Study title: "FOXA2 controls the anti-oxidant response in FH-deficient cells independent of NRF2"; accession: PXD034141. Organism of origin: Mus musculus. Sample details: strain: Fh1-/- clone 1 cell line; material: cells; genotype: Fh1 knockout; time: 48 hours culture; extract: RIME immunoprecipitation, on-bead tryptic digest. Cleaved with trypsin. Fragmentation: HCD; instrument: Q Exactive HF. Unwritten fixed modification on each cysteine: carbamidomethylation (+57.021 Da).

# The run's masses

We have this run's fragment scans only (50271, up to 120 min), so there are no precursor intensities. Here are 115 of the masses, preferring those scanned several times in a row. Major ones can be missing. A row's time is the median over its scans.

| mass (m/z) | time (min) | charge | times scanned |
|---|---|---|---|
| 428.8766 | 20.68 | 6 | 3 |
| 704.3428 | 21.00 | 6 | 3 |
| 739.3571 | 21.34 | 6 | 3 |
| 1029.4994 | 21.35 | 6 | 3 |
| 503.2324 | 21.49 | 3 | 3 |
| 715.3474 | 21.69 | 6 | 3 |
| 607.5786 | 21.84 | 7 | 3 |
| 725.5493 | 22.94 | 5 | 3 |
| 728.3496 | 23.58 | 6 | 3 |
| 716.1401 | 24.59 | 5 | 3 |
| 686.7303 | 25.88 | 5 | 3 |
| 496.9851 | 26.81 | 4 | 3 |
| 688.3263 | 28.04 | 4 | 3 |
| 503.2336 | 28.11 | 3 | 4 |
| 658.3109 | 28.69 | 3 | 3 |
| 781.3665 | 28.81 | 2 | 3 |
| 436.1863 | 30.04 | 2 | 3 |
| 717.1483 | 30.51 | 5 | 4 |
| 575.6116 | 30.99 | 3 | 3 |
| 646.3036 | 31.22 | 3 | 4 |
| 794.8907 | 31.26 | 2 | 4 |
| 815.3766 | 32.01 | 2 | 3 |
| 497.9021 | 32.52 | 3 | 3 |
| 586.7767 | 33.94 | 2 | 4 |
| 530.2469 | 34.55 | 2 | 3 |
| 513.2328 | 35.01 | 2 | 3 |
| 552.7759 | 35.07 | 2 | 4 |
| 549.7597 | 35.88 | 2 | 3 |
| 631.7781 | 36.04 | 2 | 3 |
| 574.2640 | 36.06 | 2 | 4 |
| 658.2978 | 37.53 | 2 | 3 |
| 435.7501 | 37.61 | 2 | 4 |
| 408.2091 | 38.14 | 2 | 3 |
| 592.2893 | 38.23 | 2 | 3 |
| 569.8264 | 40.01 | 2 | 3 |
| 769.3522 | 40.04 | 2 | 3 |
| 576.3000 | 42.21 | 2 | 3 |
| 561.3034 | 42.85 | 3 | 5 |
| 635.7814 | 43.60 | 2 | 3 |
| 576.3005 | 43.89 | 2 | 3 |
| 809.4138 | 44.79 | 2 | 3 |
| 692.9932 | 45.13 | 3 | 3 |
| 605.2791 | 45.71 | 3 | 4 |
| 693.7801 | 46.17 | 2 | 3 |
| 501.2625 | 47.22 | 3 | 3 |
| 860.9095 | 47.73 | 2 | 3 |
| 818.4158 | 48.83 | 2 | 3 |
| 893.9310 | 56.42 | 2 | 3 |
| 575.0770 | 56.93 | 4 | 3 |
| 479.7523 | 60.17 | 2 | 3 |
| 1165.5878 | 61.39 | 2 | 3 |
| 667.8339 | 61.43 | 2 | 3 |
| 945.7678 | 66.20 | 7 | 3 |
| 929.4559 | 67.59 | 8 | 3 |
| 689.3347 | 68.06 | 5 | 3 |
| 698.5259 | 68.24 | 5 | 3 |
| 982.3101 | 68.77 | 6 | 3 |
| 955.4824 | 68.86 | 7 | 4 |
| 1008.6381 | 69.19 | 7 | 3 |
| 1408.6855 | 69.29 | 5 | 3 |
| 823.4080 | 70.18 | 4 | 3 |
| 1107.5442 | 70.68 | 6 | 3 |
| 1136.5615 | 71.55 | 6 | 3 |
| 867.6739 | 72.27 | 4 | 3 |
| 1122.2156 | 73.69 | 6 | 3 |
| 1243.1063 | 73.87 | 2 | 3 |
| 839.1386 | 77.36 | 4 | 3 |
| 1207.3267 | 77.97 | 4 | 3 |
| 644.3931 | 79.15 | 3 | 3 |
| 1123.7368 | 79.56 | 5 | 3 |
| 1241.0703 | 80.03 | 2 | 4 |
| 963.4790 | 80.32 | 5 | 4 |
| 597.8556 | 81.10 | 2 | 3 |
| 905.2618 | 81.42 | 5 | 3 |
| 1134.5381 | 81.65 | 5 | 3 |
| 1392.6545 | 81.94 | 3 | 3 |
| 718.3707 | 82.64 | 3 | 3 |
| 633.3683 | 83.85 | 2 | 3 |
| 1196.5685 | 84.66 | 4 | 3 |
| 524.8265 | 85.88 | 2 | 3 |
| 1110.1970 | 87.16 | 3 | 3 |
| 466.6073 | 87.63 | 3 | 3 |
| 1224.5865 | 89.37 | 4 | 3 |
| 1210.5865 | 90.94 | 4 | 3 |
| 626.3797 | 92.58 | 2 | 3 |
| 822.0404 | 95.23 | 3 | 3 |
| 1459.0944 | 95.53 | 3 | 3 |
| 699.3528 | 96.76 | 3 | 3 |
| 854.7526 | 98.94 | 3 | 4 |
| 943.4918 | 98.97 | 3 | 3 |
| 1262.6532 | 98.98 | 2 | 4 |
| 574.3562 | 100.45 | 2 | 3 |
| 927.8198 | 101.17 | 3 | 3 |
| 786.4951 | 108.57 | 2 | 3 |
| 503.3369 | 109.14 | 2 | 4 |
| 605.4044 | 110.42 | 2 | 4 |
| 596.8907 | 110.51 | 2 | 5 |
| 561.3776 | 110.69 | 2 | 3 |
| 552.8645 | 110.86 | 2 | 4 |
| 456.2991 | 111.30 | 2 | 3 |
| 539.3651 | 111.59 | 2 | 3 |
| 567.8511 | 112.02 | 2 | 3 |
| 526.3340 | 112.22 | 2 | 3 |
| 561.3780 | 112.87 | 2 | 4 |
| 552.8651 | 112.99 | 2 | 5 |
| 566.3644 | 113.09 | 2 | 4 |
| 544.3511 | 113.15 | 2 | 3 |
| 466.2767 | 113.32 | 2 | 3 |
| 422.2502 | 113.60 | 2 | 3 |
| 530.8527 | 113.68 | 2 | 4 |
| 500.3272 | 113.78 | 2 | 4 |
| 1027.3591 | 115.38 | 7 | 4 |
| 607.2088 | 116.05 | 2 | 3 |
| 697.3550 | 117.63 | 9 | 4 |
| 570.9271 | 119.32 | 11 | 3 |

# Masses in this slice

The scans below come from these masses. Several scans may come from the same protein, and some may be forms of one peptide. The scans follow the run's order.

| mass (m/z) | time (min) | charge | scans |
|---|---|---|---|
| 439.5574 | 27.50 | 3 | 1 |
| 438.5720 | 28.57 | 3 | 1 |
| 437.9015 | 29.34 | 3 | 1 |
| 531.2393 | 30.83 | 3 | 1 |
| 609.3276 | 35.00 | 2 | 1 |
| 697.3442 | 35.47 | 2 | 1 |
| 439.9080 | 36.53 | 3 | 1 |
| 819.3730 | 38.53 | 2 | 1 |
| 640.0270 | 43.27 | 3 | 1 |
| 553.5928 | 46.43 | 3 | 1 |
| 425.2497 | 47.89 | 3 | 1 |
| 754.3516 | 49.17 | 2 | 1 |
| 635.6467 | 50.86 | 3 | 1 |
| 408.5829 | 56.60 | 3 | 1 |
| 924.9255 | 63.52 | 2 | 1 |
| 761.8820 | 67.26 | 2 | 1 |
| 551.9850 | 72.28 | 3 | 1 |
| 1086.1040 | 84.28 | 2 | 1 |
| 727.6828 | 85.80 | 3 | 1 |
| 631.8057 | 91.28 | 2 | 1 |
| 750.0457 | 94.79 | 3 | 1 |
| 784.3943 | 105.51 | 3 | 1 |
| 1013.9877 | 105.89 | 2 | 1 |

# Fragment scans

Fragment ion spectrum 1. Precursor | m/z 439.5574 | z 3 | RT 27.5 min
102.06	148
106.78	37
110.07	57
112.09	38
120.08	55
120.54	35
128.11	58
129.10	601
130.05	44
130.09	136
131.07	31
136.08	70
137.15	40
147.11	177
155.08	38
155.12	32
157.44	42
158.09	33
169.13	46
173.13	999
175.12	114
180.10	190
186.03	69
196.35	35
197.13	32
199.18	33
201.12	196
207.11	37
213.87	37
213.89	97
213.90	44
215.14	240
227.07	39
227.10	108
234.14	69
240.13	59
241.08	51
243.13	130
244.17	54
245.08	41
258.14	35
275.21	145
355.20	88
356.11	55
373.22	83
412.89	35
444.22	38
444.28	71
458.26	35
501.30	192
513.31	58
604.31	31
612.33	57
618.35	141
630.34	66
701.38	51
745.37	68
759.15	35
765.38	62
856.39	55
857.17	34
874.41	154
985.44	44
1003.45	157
Peak identities:
147.11,y1
275.21,y2
501.30,y4
630.34,y5
745.37,y6
874.41,y7
1003.45,y8
201.12,b2
129.10,y1-H2O
130.09,y1-NH3
612.33,y5-H2O
985.44,y8-H2O
173.13,a2
355.20,int(PEK)
102.06,E immonium
First choice: SLIEEDEPEKK (very strong, 99%)
From: CCAAT/enhancer-binding protein zeta (Cebpz, P53569)

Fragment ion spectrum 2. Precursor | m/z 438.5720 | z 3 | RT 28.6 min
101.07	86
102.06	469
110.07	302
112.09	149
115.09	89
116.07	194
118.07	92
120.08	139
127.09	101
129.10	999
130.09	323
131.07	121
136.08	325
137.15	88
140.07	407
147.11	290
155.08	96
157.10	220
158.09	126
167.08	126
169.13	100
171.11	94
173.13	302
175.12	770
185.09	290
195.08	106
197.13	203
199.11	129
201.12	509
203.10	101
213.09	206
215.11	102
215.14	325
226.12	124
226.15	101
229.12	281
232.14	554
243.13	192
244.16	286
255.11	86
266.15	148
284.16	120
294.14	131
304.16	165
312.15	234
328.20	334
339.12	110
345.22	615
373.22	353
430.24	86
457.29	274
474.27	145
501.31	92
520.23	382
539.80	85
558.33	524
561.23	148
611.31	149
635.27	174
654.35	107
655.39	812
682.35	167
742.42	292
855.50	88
Peak identities:
147.11,y1
244.16,y2
457.29,y4
558.33,y5
655.39,y6
328.20,y6 2+
742.42,y7
855.50,y8
129.10,y1-H2O
130.09,y1-NH3
226.15,y2-H2O
213.09,b2-H2O
312.15,b3-H2O
102.06,a1
203.10,a2
112.09,R-NH3 immonium
First choice: ETVELSPTGRPK (very strong, 99%)
From: Lymphocyte-specific helicase (Hells, Q60848)

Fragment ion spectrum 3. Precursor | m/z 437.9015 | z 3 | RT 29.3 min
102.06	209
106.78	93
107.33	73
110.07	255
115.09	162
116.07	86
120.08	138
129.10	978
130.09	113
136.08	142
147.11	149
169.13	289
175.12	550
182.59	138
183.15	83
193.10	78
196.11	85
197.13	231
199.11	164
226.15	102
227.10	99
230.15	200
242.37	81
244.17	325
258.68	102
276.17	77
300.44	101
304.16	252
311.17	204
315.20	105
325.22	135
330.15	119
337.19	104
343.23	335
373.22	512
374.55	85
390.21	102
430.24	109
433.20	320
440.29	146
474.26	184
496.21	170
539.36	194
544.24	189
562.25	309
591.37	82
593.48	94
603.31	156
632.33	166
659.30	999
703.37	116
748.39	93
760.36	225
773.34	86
Peak identities:
175.12,y1
304.16,y2
433.20,y3
562.25,y4
659.30,y5
330.15,y5 2+
773.34,y6
230.15,b2
343.23,b3
440.29,b4
539.36,b5
544.24,y4-H2O
325.22,b3-H2O
311.17,int(PVN)
102.06,E immonium
First choice: TKIPVNPEEER (very strong, 99%)
From: RNA-binding protein 34 (Rbm34, Q8C5L7)

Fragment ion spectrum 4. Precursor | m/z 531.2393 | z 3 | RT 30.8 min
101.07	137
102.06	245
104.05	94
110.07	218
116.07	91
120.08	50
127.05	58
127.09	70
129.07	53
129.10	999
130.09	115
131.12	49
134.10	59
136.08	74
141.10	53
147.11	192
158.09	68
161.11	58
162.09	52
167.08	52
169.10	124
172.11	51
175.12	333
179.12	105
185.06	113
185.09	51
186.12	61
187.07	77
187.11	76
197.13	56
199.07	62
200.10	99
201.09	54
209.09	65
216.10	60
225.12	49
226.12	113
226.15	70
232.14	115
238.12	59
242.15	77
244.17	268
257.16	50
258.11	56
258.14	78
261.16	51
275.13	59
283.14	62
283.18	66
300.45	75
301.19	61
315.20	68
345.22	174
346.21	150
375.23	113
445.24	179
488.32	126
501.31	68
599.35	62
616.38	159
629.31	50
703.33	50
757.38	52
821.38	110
Peak identities:
147.11,y1
261.16,y2
445.24,y4
703.33,y6
158.09,b2 2+
129.10,y1-H2O
130.09,y1-NH3
101.07,Q immonium
102.06,E immonium
104.05,M immonium
First choice: KWDAQMEEEPSNK (strong, 90%)
From: Nucleolar GTP-binding protein 2 (Gnl2, Q99LH1)

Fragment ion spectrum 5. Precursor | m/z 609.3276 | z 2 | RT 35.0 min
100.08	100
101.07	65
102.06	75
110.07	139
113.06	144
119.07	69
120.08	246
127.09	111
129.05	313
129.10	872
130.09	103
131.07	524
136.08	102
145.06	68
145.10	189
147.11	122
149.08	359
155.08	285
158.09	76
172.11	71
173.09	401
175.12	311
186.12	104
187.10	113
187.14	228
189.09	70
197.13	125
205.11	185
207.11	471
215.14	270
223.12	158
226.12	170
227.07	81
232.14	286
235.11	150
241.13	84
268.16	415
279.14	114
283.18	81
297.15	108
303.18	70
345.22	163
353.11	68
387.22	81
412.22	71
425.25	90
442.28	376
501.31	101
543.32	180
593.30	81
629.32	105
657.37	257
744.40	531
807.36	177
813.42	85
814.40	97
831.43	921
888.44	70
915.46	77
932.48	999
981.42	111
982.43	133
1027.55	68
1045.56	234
Peak identities:
175.12,y1
232.14,y2
345.22,y3
442.28,y4
543.32,y5
657.37,y6
744.40,y7
831.43,y8
932.48,y9
1045.56,y10
173.09,b2
387.22,b4
158.09,y1-NH3
425.25,y4-NH3
813.42,y8-H2O
814.40,y8-NH3
915.46,y9-NH3
1027.55,y10-H2O
155.08,b2-H2O
268.16,b3-H2O
145.10,a2
187.14,int(TL-CO)
189.09,int(TS)
197.13,int(TL-H2O)
215.14,int(TL)
First choice: ATLTSSNTPLGR (very strong, 99%)
From: Paired box protein Pax-8 (Pax8, Q00288)

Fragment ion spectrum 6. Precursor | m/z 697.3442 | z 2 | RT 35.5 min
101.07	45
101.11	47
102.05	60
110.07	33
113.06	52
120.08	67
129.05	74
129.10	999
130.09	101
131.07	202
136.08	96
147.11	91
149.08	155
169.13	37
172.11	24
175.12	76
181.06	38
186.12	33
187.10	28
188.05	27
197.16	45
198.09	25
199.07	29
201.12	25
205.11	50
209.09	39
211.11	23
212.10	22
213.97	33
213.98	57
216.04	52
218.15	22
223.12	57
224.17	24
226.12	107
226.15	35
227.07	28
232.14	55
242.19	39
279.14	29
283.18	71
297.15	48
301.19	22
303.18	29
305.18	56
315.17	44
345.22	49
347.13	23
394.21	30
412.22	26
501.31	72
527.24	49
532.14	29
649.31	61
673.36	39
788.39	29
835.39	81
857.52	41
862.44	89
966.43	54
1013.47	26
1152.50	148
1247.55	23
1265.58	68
Peak identities:
147.11,y1
218.15,y2
305.18,y3
649.31,y6
835.39,y7
966.43,y8
1152.50,y10
1265.58,y11
242.19,b2
129.10,y1-H2O
130.09,y1-NH3
201.12,y2-NH3
224.17,b2-H2O
101.11,a1
101.07,Q immonium
102.05,E immonium
First choice: KLGEMWSEQSAK (very strong, 99%)
From: High mobility group protein B2 (Hmgb2, P30681)

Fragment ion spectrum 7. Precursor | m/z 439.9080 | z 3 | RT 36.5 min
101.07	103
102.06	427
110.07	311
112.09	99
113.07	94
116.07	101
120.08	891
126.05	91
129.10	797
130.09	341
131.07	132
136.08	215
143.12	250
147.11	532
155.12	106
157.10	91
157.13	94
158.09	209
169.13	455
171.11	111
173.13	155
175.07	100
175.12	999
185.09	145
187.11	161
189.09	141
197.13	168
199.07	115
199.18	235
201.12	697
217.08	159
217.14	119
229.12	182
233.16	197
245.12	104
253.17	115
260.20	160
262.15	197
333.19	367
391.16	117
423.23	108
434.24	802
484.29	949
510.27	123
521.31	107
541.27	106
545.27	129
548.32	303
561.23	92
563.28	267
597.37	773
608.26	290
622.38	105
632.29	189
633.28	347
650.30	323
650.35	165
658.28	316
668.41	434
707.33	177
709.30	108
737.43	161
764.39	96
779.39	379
Peak identities:
175.12,y1
262.15,y2
333.19,y3
434.24,y4
563.28,y5
484.29,b4
597.37,b5
668.41,b6
158.09,y1-NH3
245.12,y2-NH3
545.27,y5-H2O
632.29,y6-H2O
633.28,y6-NH3
253.17,b2-NH3
737.43,b7-H2O
102.06,E immonium
112.09,R-NH3 immonium
First choice: IRVDLASETASR (very strong, 99%)
From: RNA-binding protein 34 (Rbm34, Q8C5L7)

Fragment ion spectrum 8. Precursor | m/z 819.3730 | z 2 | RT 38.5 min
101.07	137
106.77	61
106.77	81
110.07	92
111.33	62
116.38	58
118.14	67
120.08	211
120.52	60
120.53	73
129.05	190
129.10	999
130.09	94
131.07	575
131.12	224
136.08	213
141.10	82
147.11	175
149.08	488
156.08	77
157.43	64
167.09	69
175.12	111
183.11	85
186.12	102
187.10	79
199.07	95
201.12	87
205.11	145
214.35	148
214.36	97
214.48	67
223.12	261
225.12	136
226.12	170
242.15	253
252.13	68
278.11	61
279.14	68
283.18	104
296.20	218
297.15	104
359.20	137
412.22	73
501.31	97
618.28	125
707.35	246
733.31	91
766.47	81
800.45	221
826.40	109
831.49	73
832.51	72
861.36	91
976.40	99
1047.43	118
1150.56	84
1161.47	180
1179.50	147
Peak identities:
175.12,y1
359.20,y3
618.28,y6
733.31,y7
861.36,y8
976.40,y9
1047.43,y10
1161.47,y11
201.12,b2
183.11,b2-H2O
296.20,b3-H2O
101.07,Q immonium
136.08,Y immonium
First choice: VTLYNADQDGSDSPR (very strong, 99%)
From: Forkhead box protein J3 (Foxj3, Q8BUR3)

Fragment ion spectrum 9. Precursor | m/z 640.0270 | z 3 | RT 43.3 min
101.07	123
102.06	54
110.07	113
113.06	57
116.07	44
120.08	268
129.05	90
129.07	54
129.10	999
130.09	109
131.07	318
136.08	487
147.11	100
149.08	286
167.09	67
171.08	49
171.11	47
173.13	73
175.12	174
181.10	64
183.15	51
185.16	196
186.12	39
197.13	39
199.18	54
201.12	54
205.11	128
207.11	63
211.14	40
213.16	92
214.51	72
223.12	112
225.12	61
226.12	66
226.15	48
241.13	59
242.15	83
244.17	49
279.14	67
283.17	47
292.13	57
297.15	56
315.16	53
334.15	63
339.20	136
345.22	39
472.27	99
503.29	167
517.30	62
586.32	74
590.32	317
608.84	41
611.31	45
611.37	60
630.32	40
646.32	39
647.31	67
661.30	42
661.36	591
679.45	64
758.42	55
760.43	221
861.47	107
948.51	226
Peak identities:
175.12,y1
345.22,y3
503.29,y5
590.32,y6
661.36,y7
760.43,y8
861.47,y9
948.51,y10
213.16,b2
679.45,b6
611.31,y12-H2O 2+
211.14,b4-NH3 2+
185.16,a2
315.16,int(VASG)
339.20,int(PLQ)
101.07,Q immonium
136.08,Y immonium
First choice: VIKPLQYQSTVASGTVAR (very strong, 99%)
From: Nucleolar GTP-binding protein 2 (Gnl2, Q99LH1)

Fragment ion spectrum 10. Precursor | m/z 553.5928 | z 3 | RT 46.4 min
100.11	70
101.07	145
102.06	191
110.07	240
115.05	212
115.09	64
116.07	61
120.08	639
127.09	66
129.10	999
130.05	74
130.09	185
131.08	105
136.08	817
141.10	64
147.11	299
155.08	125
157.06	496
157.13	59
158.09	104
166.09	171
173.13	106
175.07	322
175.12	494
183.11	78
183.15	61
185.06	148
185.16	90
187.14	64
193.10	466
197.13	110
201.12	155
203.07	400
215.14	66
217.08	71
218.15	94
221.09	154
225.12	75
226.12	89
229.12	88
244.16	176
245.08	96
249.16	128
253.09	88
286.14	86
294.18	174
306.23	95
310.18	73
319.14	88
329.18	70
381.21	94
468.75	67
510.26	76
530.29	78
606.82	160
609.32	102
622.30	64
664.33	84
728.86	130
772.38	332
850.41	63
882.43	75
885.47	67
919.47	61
Peak identities:
175.12,y1
468.75,y7 2+
606.82,y9 2+
664.33,y10 2+
728.86,y11 2+
203.07,b2
158.09,y1-NH3
919.47,y7-NH3
185.06,b2-H2O
175.07,a2
102.06,E immonium
136.08,Y immonium
First choice: SDEDYLYREELAR (strong, 90%)
From: NADPH--cytochrome P450 reductase (Por, P37040)
Probably mixed in: GYIYVEAYK, 2+, precursor 553.28. Ions: y1 147.11, b2 221.09, y2 310.18, y3 381.21, y4 510.26, y5 609.32, y6 772.38, y7 885.47

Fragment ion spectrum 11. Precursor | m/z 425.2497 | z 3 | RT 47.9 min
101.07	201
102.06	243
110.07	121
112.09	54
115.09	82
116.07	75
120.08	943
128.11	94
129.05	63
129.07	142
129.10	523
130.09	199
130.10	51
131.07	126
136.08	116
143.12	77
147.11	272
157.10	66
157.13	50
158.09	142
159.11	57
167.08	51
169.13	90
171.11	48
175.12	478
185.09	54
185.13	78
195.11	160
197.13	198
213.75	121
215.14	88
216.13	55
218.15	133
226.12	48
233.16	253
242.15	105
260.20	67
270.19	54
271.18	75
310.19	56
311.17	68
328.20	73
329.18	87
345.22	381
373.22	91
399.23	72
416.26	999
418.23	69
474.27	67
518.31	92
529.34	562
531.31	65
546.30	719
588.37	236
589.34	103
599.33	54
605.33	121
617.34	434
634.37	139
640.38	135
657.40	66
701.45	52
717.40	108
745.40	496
Peak identities:
175.12,y1
416.26,y3
529.34,y4
745.40,b6
158.09,y1-NH3
270.19,y2-H2O
271.18,y2-NH3
399.23,y3-NH3
101.07,a1
717.40,a6
546.30,int(IFER)
102.06,E immonium
112.09,R-NH3 immonium
120.08,F immonium
First choice: QAIFERLQLR (moderate, 65%); else QAIFRELQLR (very weak, 15%)
From: Predicted gene 45861 (Gm45861, A0A1B0GRY3), if the peptide is right

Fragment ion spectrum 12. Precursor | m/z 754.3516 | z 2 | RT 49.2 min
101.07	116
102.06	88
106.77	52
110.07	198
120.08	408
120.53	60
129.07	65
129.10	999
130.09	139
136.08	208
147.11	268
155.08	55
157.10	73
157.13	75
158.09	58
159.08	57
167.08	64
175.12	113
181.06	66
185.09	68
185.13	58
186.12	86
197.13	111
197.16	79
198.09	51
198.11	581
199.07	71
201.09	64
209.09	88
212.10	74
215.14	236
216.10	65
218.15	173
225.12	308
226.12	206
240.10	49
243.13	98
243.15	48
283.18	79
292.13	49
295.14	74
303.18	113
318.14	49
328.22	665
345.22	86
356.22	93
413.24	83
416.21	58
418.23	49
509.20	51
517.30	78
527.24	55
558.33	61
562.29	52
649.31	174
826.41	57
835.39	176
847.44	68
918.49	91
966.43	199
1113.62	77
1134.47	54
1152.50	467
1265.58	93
Against scan 6, this peptide measures about 114.01 Da heavier. Recurring here: that scan's y1, y2, y6, y7, y8, y10 and y11.
Peak identities:
147.11,y1
218.15,y2
562.29,y5
649.31,y6
835.39,y7
966.43,y8
1152.50,y10
1265.58,y11
356.22,b2
413.24,b3
129.10,y1-H2O
130.09,y1-NH3
416.21,y4-NH3
215.14,a1
328.22,a2
101.07,Q immonium
102.06,E immonium
First choice: K[Glutaryl]LGEMWSEQSAK (strong, 90%)
From: High mobility group protein B2 (Hmgb2, P30681)

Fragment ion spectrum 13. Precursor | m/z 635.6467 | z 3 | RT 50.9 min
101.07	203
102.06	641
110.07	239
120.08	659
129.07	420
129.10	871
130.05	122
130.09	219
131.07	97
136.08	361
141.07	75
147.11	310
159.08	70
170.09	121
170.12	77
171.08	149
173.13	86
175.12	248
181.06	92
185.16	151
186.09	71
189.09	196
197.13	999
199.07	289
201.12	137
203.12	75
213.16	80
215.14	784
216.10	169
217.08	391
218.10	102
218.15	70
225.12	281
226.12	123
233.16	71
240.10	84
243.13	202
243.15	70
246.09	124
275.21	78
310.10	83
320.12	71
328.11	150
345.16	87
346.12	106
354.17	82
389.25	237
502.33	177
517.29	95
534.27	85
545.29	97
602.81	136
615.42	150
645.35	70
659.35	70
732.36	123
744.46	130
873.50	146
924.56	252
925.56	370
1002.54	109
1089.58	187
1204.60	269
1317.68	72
Peak identities:
147.11,y1
275.21,y2
389.25,y3
502.33,y4
615.42,y5
744.46,y6
873.50,y7
1002.54,y8
1089.58,y9
545.29,y9 2+
1204.60,y10
602.81,y10 2+
1317.68,y11
659.35,y11 2+
243.13,b2
129.10,y1-H2O
130.09,y1-NH3
225.12,b2-H2O
354.17,b3-H2O
102.06,a1
215.14,a2
328.11,int(ESE-H2O)
346.12,int(ESE)
First choice: EIESEIDSEEELINKK (very strong, 99%)
From: DNA replication licensing factor MCM6 (Mcm6, P97311)

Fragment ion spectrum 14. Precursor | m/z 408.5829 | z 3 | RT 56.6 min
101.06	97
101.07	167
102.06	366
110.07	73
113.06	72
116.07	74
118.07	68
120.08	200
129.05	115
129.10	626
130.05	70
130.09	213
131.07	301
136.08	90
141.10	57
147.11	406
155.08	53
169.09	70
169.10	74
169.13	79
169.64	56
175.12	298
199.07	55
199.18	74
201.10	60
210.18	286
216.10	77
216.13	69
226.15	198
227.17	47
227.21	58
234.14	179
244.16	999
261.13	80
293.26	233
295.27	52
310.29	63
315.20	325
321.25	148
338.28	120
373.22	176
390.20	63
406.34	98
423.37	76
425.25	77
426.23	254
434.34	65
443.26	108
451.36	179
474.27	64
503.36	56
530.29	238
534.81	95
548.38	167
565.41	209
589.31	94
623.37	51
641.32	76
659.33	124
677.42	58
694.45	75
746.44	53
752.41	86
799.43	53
Peak identities:
147.11,y1
244.16,y2
315.20,y5 2+
226.15,b2
425.25,b4
129.10,y1-H2O
130.09,y1-NH3
101.07,Q immonium
102.06,E immonium
First choice: KPAQAVKKEPK (strong, 90%)
From: Protein transport protein Sec16A (Sec16a, E9QAT4)

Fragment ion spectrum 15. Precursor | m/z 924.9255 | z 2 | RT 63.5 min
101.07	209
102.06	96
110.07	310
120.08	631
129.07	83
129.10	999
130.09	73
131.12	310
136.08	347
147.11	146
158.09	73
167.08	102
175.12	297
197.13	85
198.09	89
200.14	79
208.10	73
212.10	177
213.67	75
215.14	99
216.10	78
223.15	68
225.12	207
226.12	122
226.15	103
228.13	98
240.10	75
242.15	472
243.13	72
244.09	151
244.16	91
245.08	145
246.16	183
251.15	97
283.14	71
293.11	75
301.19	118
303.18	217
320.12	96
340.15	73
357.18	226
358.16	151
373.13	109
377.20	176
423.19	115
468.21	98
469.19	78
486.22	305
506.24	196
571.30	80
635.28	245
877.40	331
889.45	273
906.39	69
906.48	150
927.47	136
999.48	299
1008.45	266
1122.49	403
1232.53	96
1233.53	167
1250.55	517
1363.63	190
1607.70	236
Peak identities:
175.12,y1
246.16,y2
377.20,y3
506.24,y4
635.28,y5
877.40,y6
1008.45,y7
1122.49,y8
1250.55,y9
1363.63,y10
1607.70,y12
242.15,b2
357.18,b3
486.22,b4
158.09,y1-NH3
1232.53,y9-H2O
1233.53,y9-NH3
225.12,b2-NH3
340.15,b3-NH3
468.21,b4-H2O
469.19,b4-NH3
215.14,int(EI-CO)
216.10,int(QD-CO)
243.13,int(EI)
244.09,int(QD)
245.08,int(DE)
358.16,int(DEI)
373.13,int(QDE)
101.07,Q immonium
102.06,E immonium
First choice: LQDEIQNMK[Glutaryl]EEMAR (strong, 90%)
From: Vimentin (Vim, P20152)

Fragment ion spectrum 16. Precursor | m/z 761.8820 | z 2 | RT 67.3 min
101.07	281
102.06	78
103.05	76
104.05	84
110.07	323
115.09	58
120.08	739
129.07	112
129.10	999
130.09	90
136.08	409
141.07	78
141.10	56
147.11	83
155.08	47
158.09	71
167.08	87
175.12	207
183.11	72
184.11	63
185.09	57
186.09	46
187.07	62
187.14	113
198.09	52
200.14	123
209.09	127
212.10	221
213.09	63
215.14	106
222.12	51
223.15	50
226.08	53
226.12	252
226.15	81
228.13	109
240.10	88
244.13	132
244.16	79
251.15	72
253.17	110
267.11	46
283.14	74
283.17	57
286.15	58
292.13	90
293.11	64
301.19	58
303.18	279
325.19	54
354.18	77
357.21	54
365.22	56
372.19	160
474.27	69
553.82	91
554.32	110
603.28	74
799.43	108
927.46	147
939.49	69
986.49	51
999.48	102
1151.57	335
Peak identities:
175.12,y1
939.49,y7
1151.57,y9
244.13,b2
372.19,b3
158.09,y1-NH3
286.15,y2-H2O
226.12,b2-H2O
354.18,b3-H2O
101.07,Q immonium
102.06,E immonium
120.08,F immonium
First choice: DKQPDVFEFLER (strong, 90%)
From: CCAAT/enhancer-binding protein zeta (Cebpz, P53569)

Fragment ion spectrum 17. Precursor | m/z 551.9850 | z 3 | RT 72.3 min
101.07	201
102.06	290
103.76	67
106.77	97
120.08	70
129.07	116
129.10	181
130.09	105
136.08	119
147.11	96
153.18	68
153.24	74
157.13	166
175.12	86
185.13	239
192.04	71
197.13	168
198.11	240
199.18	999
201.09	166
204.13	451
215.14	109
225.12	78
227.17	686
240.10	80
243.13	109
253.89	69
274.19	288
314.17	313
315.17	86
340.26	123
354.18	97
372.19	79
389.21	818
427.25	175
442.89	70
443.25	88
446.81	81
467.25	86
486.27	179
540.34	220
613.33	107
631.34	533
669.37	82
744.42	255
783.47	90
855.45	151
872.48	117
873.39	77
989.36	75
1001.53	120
Peak identities:
147.11,y1
204.13,y2
389.21,y4
631.34,y5
744.42,y6
872.48,y7
1001.53,y8
227.17,b2
340.26,b3
540.34,b5
129.10,y1-H2O
130.09,y1-NH3
315.17,y3-NH3
372.19,y4-NH3
855.45,y7-NH3
613.33,y10-H2O 2+
199.18,a2
157.13,int(LA-CO)
185.13,int(LA)
201.09,int(AE)
215.14,int(EL-CO)
225.12,int(EL-H2O)
243.13,int(EL)
314.17,int(LAE)
427.25,int(LLAE)
101.07,Q immonium
102.06,E immonium
First choice: ILLAELEQLK[Glutaryl]GQGK (strong, 90%)
From: Vimentin (Vim, P20152)

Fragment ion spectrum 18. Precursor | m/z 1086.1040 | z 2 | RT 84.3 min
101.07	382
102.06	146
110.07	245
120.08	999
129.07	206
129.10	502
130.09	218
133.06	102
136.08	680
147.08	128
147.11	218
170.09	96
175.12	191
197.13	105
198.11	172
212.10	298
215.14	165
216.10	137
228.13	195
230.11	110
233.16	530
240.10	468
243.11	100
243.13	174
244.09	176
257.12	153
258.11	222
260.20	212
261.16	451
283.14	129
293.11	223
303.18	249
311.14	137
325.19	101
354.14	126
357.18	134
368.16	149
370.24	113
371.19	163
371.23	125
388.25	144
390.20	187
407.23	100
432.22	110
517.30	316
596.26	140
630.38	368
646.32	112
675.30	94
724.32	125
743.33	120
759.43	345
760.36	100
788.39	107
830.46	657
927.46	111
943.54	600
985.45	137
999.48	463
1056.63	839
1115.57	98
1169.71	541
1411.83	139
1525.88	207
Peak identities:
147.11,y1
260.20,y2
388.25,y3
517.30,y4
630.38,y5
759.43,y6
830.46,y7
943.54,y8
1056.63,y9
1169.71,y10
1525.88,y12
261.16,b2
390.20,b3
646.32,b5
760.36,b6
129.10,y1-H2O
130.09,y1-NH3
370.24,y3-H2O
371.23,y3-NH3
743.33,b6-NH3
233.16,a2
215.14,int(LE-CO)
230.11,int(EQ-CO)
240.10,int(EQ-H2O)
243.11,int(QN)
243.13,int(LE)
257.12,int(QQ)
258.11,int(EQ)
371.19,int(LEQ)
101.07,Q immonium
102.06,E immonium
120.08,F immonium
First choice: FLEQQNK[GG]ILLAELEQLK (strong, 90%)
From: Vimentin (Vim, P20152)

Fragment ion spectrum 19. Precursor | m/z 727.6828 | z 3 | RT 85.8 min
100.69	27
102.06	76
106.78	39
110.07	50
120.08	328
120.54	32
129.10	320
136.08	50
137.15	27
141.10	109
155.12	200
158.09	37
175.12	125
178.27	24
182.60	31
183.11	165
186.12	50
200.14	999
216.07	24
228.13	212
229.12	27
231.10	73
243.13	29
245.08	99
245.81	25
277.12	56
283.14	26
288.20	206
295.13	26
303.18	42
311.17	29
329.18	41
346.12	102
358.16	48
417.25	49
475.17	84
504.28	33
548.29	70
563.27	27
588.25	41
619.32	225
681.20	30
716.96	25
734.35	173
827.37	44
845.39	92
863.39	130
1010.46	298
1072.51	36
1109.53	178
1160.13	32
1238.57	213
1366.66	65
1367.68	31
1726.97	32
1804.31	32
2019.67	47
Peak identities:
175.12,y1
288.20,y2
417.25,y3
548.29,y4
619.32,y5
734.35,y6
863.39,y7
1010.46,y8
1109.53,y9
1238.57,y10
1366.66,y11
228.13,b2
329.18,b3
1072.51,b9
158.09,y1-NH3
845.39,y7-H2O
311.17,b3-H2O
200.14,a2
229.12,int(EV)
231.10,int(TE)
243.13,int(EL)
245.08,int(ED)
277.12,int(FE)
346.12,int(TED)
358.16,int(DEL)
475.17,int(TEDE)
504.28,int(KEVF)
102.06,E immonium
120.08,F immonium
First choice: NITEDELKEVFEDAMEIR (very strong, 99%)
From: Nucleolin (Ncl, P09405)

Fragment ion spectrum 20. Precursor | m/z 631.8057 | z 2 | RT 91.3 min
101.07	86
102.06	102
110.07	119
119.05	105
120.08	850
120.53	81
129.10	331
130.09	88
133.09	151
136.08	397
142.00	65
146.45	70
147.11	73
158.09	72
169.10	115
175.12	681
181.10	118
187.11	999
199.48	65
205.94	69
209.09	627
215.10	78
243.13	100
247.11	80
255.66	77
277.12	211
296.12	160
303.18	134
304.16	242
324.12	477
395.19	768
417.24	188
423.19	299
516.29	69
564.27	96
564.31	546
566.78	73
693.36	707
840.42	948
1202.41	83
Peak identities:
175.12,y1
304.16,y2
417.24,y3
564.31,y4
693.36,y5
840.42,y6
209.09,b2
324.12,b3
423.19,b4
158.09,y1-NH3
181.10,a2
296.12,a3
395.19,a4
187.11,int(DV-CO)
215.10,int(DV)
243.13,int(LE)
277.12,int(FE)
101.07,Q immonium
102.06,E immonium
120.08,F immonium
First choice: [Gln->pyro-Glu]-QPDVFEFLER (very strong, 99%)
From: CCAAT/enhancer-binding protein zeta (Cebpz, P53569)

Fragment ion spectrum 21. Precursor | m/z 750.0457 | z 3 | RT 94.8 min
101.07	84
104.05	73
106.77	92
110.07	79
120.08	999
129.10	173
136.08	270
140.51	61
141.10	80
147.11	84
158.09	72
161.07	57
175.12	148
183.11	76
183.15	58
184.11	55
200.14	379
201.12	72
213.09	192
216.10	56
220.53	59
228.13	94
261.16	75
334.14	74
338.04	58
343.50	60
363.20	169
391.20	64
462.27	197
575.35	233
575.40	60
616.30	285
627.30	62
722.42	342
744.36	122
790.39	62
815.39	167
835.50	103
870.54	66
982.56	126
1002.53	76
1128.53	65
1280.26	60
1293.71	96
Peak identities:
175.12,y1
363.20,y3
462.27,y4
575.35,y5
722.42,y6
835.50,y7
982.56,y8
1293.71,y11
228.13,b2
391.20,b3
158.09,y1-NH3
200.14,a2
744.36,p-NH3 3+
213.09,int(DP)
216.10,int(NT)
261.16,int(FL)
120.08,F immonium
136.08,Y immonium
First choice: NIYSFNTDPDVFLFLVSTR (very strong, 99%)
From: Lymphocyte-specific helicase (Hells, Q60848)

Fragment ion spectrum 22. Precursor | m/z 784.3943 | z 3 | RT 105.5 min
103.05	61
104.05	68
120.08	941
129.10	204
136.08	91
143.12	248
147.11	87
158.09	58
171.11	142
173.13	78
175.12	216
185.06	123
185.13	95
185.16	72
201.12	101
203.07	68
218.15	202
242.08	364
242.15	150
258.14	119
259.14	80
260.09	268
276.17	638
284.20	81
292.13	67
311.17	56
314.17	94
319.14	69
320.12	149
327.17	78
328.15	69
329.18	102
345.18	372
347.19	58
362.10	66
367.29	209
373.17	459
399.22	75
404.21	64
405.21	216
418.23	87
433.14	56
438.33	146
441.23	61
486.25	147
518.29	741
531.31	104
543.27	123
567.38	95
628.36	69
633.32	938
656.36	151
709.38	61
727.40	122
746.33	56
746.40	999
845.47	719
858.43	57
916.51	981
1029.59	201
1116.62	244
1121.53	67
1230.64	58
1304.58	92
Peak identities:
175.12,y1
276.17,y2
405.21,y3
518.29,y4
633.32,y5
746.40,y6
845.47,y7
916.51,y8
1029.59,y9
1116.62,y10
203.07,b2
260.09,b3
373.17,b4
486.25,b5
543.27,b6
656.36,b7
727.40,b8
858.43,b9
158.09,y1-NH3
259.14,y2-NH3
185.06,b2-H2O
242.08,b3-H2O
709.38,b8-H2O
1304.58,b13-H2O
345.18,a4
628.36,a7
143.12,int(GI-CO)
171.11,int(GI)
173.13,int(SI-CO)
185.13,int(LA)
201.12,int(SI)
242.15,int(GLA)
258.14,int(SGI)
284.20,int(GIL)
362.10,int(MDD)
399.22,int(AVLD)
433.14,int(AMDD)
104.05,M immonium
120.08,F immonium
First choice: DSGILGLAMDDFSIAVLDIETR (very strong, 99%)
From: WD repeat domain 36 (Wdr36, Q3TAQ9)

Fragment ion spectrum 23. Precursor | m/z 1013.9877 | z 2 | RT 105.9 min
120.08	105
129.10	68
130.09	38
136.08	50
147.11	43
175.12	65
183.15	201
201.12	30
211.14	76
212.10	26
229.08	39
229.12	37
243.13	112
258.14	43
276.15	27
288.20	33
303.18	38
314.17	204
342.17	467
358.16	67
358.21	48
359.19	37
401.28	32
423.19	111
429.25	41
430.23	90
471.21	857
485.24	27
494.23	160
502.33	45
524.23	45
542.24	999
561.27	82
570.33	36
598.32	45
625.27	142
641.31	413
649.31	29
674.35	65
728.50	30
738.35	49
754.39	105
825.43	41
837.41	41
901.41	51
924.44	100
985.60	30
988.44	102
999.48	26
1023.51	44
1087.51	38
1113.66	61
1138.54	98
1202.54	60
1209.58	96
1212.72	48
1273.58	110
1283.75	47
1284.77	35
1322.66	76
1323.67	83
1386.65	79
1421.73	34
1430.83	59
Peak identities:
147.11,y1
276.15,y2
423.19,y3
494.23,y4
625.27,y5
738.35,y6
901.41,y7
988.44,y8
1087.51,y9
1202.54,y10
1273.58,y11
1386.65,y12
229.08,b2
342.17,b3
471.21,b4
542.24,b5
641.31,b6
754.39,b7
825.43,b8
129.10,y1-H2O
130.09,y1-NH3
258.14,y2-H2O
359.19,y3-CH4SO
430.23,y4-CH4SO
561.27,y5-CH4SO
674.35,y6-CH4SO
837.41,y7-CH4SO
924.44,y8-CH4SO
1023.51,y9-CH4SO
1138.54,y10-CH4SO
1209.58,y11-CH4SO
1322.66,y12-CH4SO
1421.73,y13-CH4SO
524.23,b5-H2O
314.17,a3
201.12,int(DL-CO)
229.12,int(DL)
243.13,int(LE)
358.16,int(DLE)
136.08,Y immonium
1323.67,y12-CH4SO iso1
First choice: [Acetyl]-ADLEAVLADVSYLMAM[Oxidation]EK (very strong, 99%)
From: Beta-adrenergic receptor kinase 1 (Grk2, Q99MK8) (or a close relative)

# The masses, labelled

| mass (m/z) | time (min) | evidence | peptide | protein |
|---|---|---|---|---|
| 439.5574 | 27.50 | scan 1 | SLIEEDEPEKK | Cebpz |
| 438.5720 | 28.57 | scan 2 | ETVELSPTGRPK | Hells |
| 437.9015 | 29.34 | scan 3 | TKIPVNPEEER | Rbm34 |
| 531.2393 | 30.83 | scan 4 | KWDAQMEEEPSNK | Gnl2 |
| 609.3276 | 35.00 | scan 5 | ATLTSSNTPLGR | Pax8 |
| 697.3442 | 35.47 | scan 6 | KLGEMWSEQSAK | Hmgb2 |
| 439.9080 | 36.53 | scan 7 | IRVDLASETASR | Rbm34 |
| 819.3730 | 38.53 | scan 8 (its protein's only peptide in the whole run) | VTLYNADQDGSDSPR | Foxj3 (rests on one peptide) |
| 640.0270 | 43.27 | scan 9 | VIKPLQYQSTVASGTVAR | Gnl2 |
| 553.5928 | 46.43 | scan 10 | SDEDYLYREELAR | Por |
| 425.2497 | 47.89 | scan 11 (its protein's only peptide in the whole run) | QAIFERLQLR (uncertain) | Predicted gene 45861 (A0A1B0GRY3), if the peptide is right (rests on one peptide) |
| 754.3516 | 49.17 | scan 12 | K[Glutaryl]LGEMWSEQSAK | Hmgb2 |
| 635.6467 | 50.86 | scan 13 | EIESEIDSEEELINKK | Mcm6 |
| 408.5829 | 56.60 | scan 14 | KPAQAVKKEPK | Sec16a |
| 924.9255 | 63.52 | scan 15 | LQDEIQNMK[Glutaryl]EEMAR | Vim |
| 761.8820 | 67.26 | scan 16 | DKQPDVFEFLER | Cebpz |
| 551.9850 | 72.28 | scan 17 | ILLAELEQLK[Glutaryl]GQGK | Vim |
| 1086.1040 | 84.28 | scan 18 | FLEQQNK[GG]ILLAELEQLK | Vim |
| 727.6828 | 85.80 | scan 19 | NITEDELKEVFEDAMEIR | Ncl |
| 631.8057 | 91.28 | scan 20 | [Gln->pyro-Glu]-QPDVFEFLER | Cebpz |
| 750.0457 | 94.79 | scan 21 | NIYSFNTDPDVFLFLVSTR | Hells |
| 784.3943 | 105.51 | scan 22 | DSGILGLAMDDFSIAVLDIETR | Wdr36 |
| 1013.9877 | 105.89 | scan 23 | [Acetyl]-ADLEAVLADVSYLMAM[Oxidation]EK | Grk2 (or a close relative) |

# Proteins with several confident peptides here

- Scans 1, 16 and 20: 3 peptides of CCAAT/enhancer-binding protein zeta (Cebpz, P53569). These scans cover residues 99-109 and 161-172 of its 1052 residues.
- Scans 2 and 21: 2 peptides of Lymphocyte-specific helicase (Hells, Q60848). These scans cover residues 481-492 and 640-658 of its 821 residues.
- Scans 3 and 7: 2 peptides of RNA-binding protein 34 (Rbm34, Q8C5L7). These scans cover residues 174-184 and 277-288 of its 442 residues.
- Scans 4 and 9: 2 peptides of Nucleolar GTP-binding protein 2 (Gnl2, Q99LH1). These scans cover residues 56-73 and 657-669 of its 728 residues.
- Scans 15, 17 and 18: 3 peptides of Vimentin (Vim, P20152). These scans cover residues 123-143 and 365-378 of its 466 residues.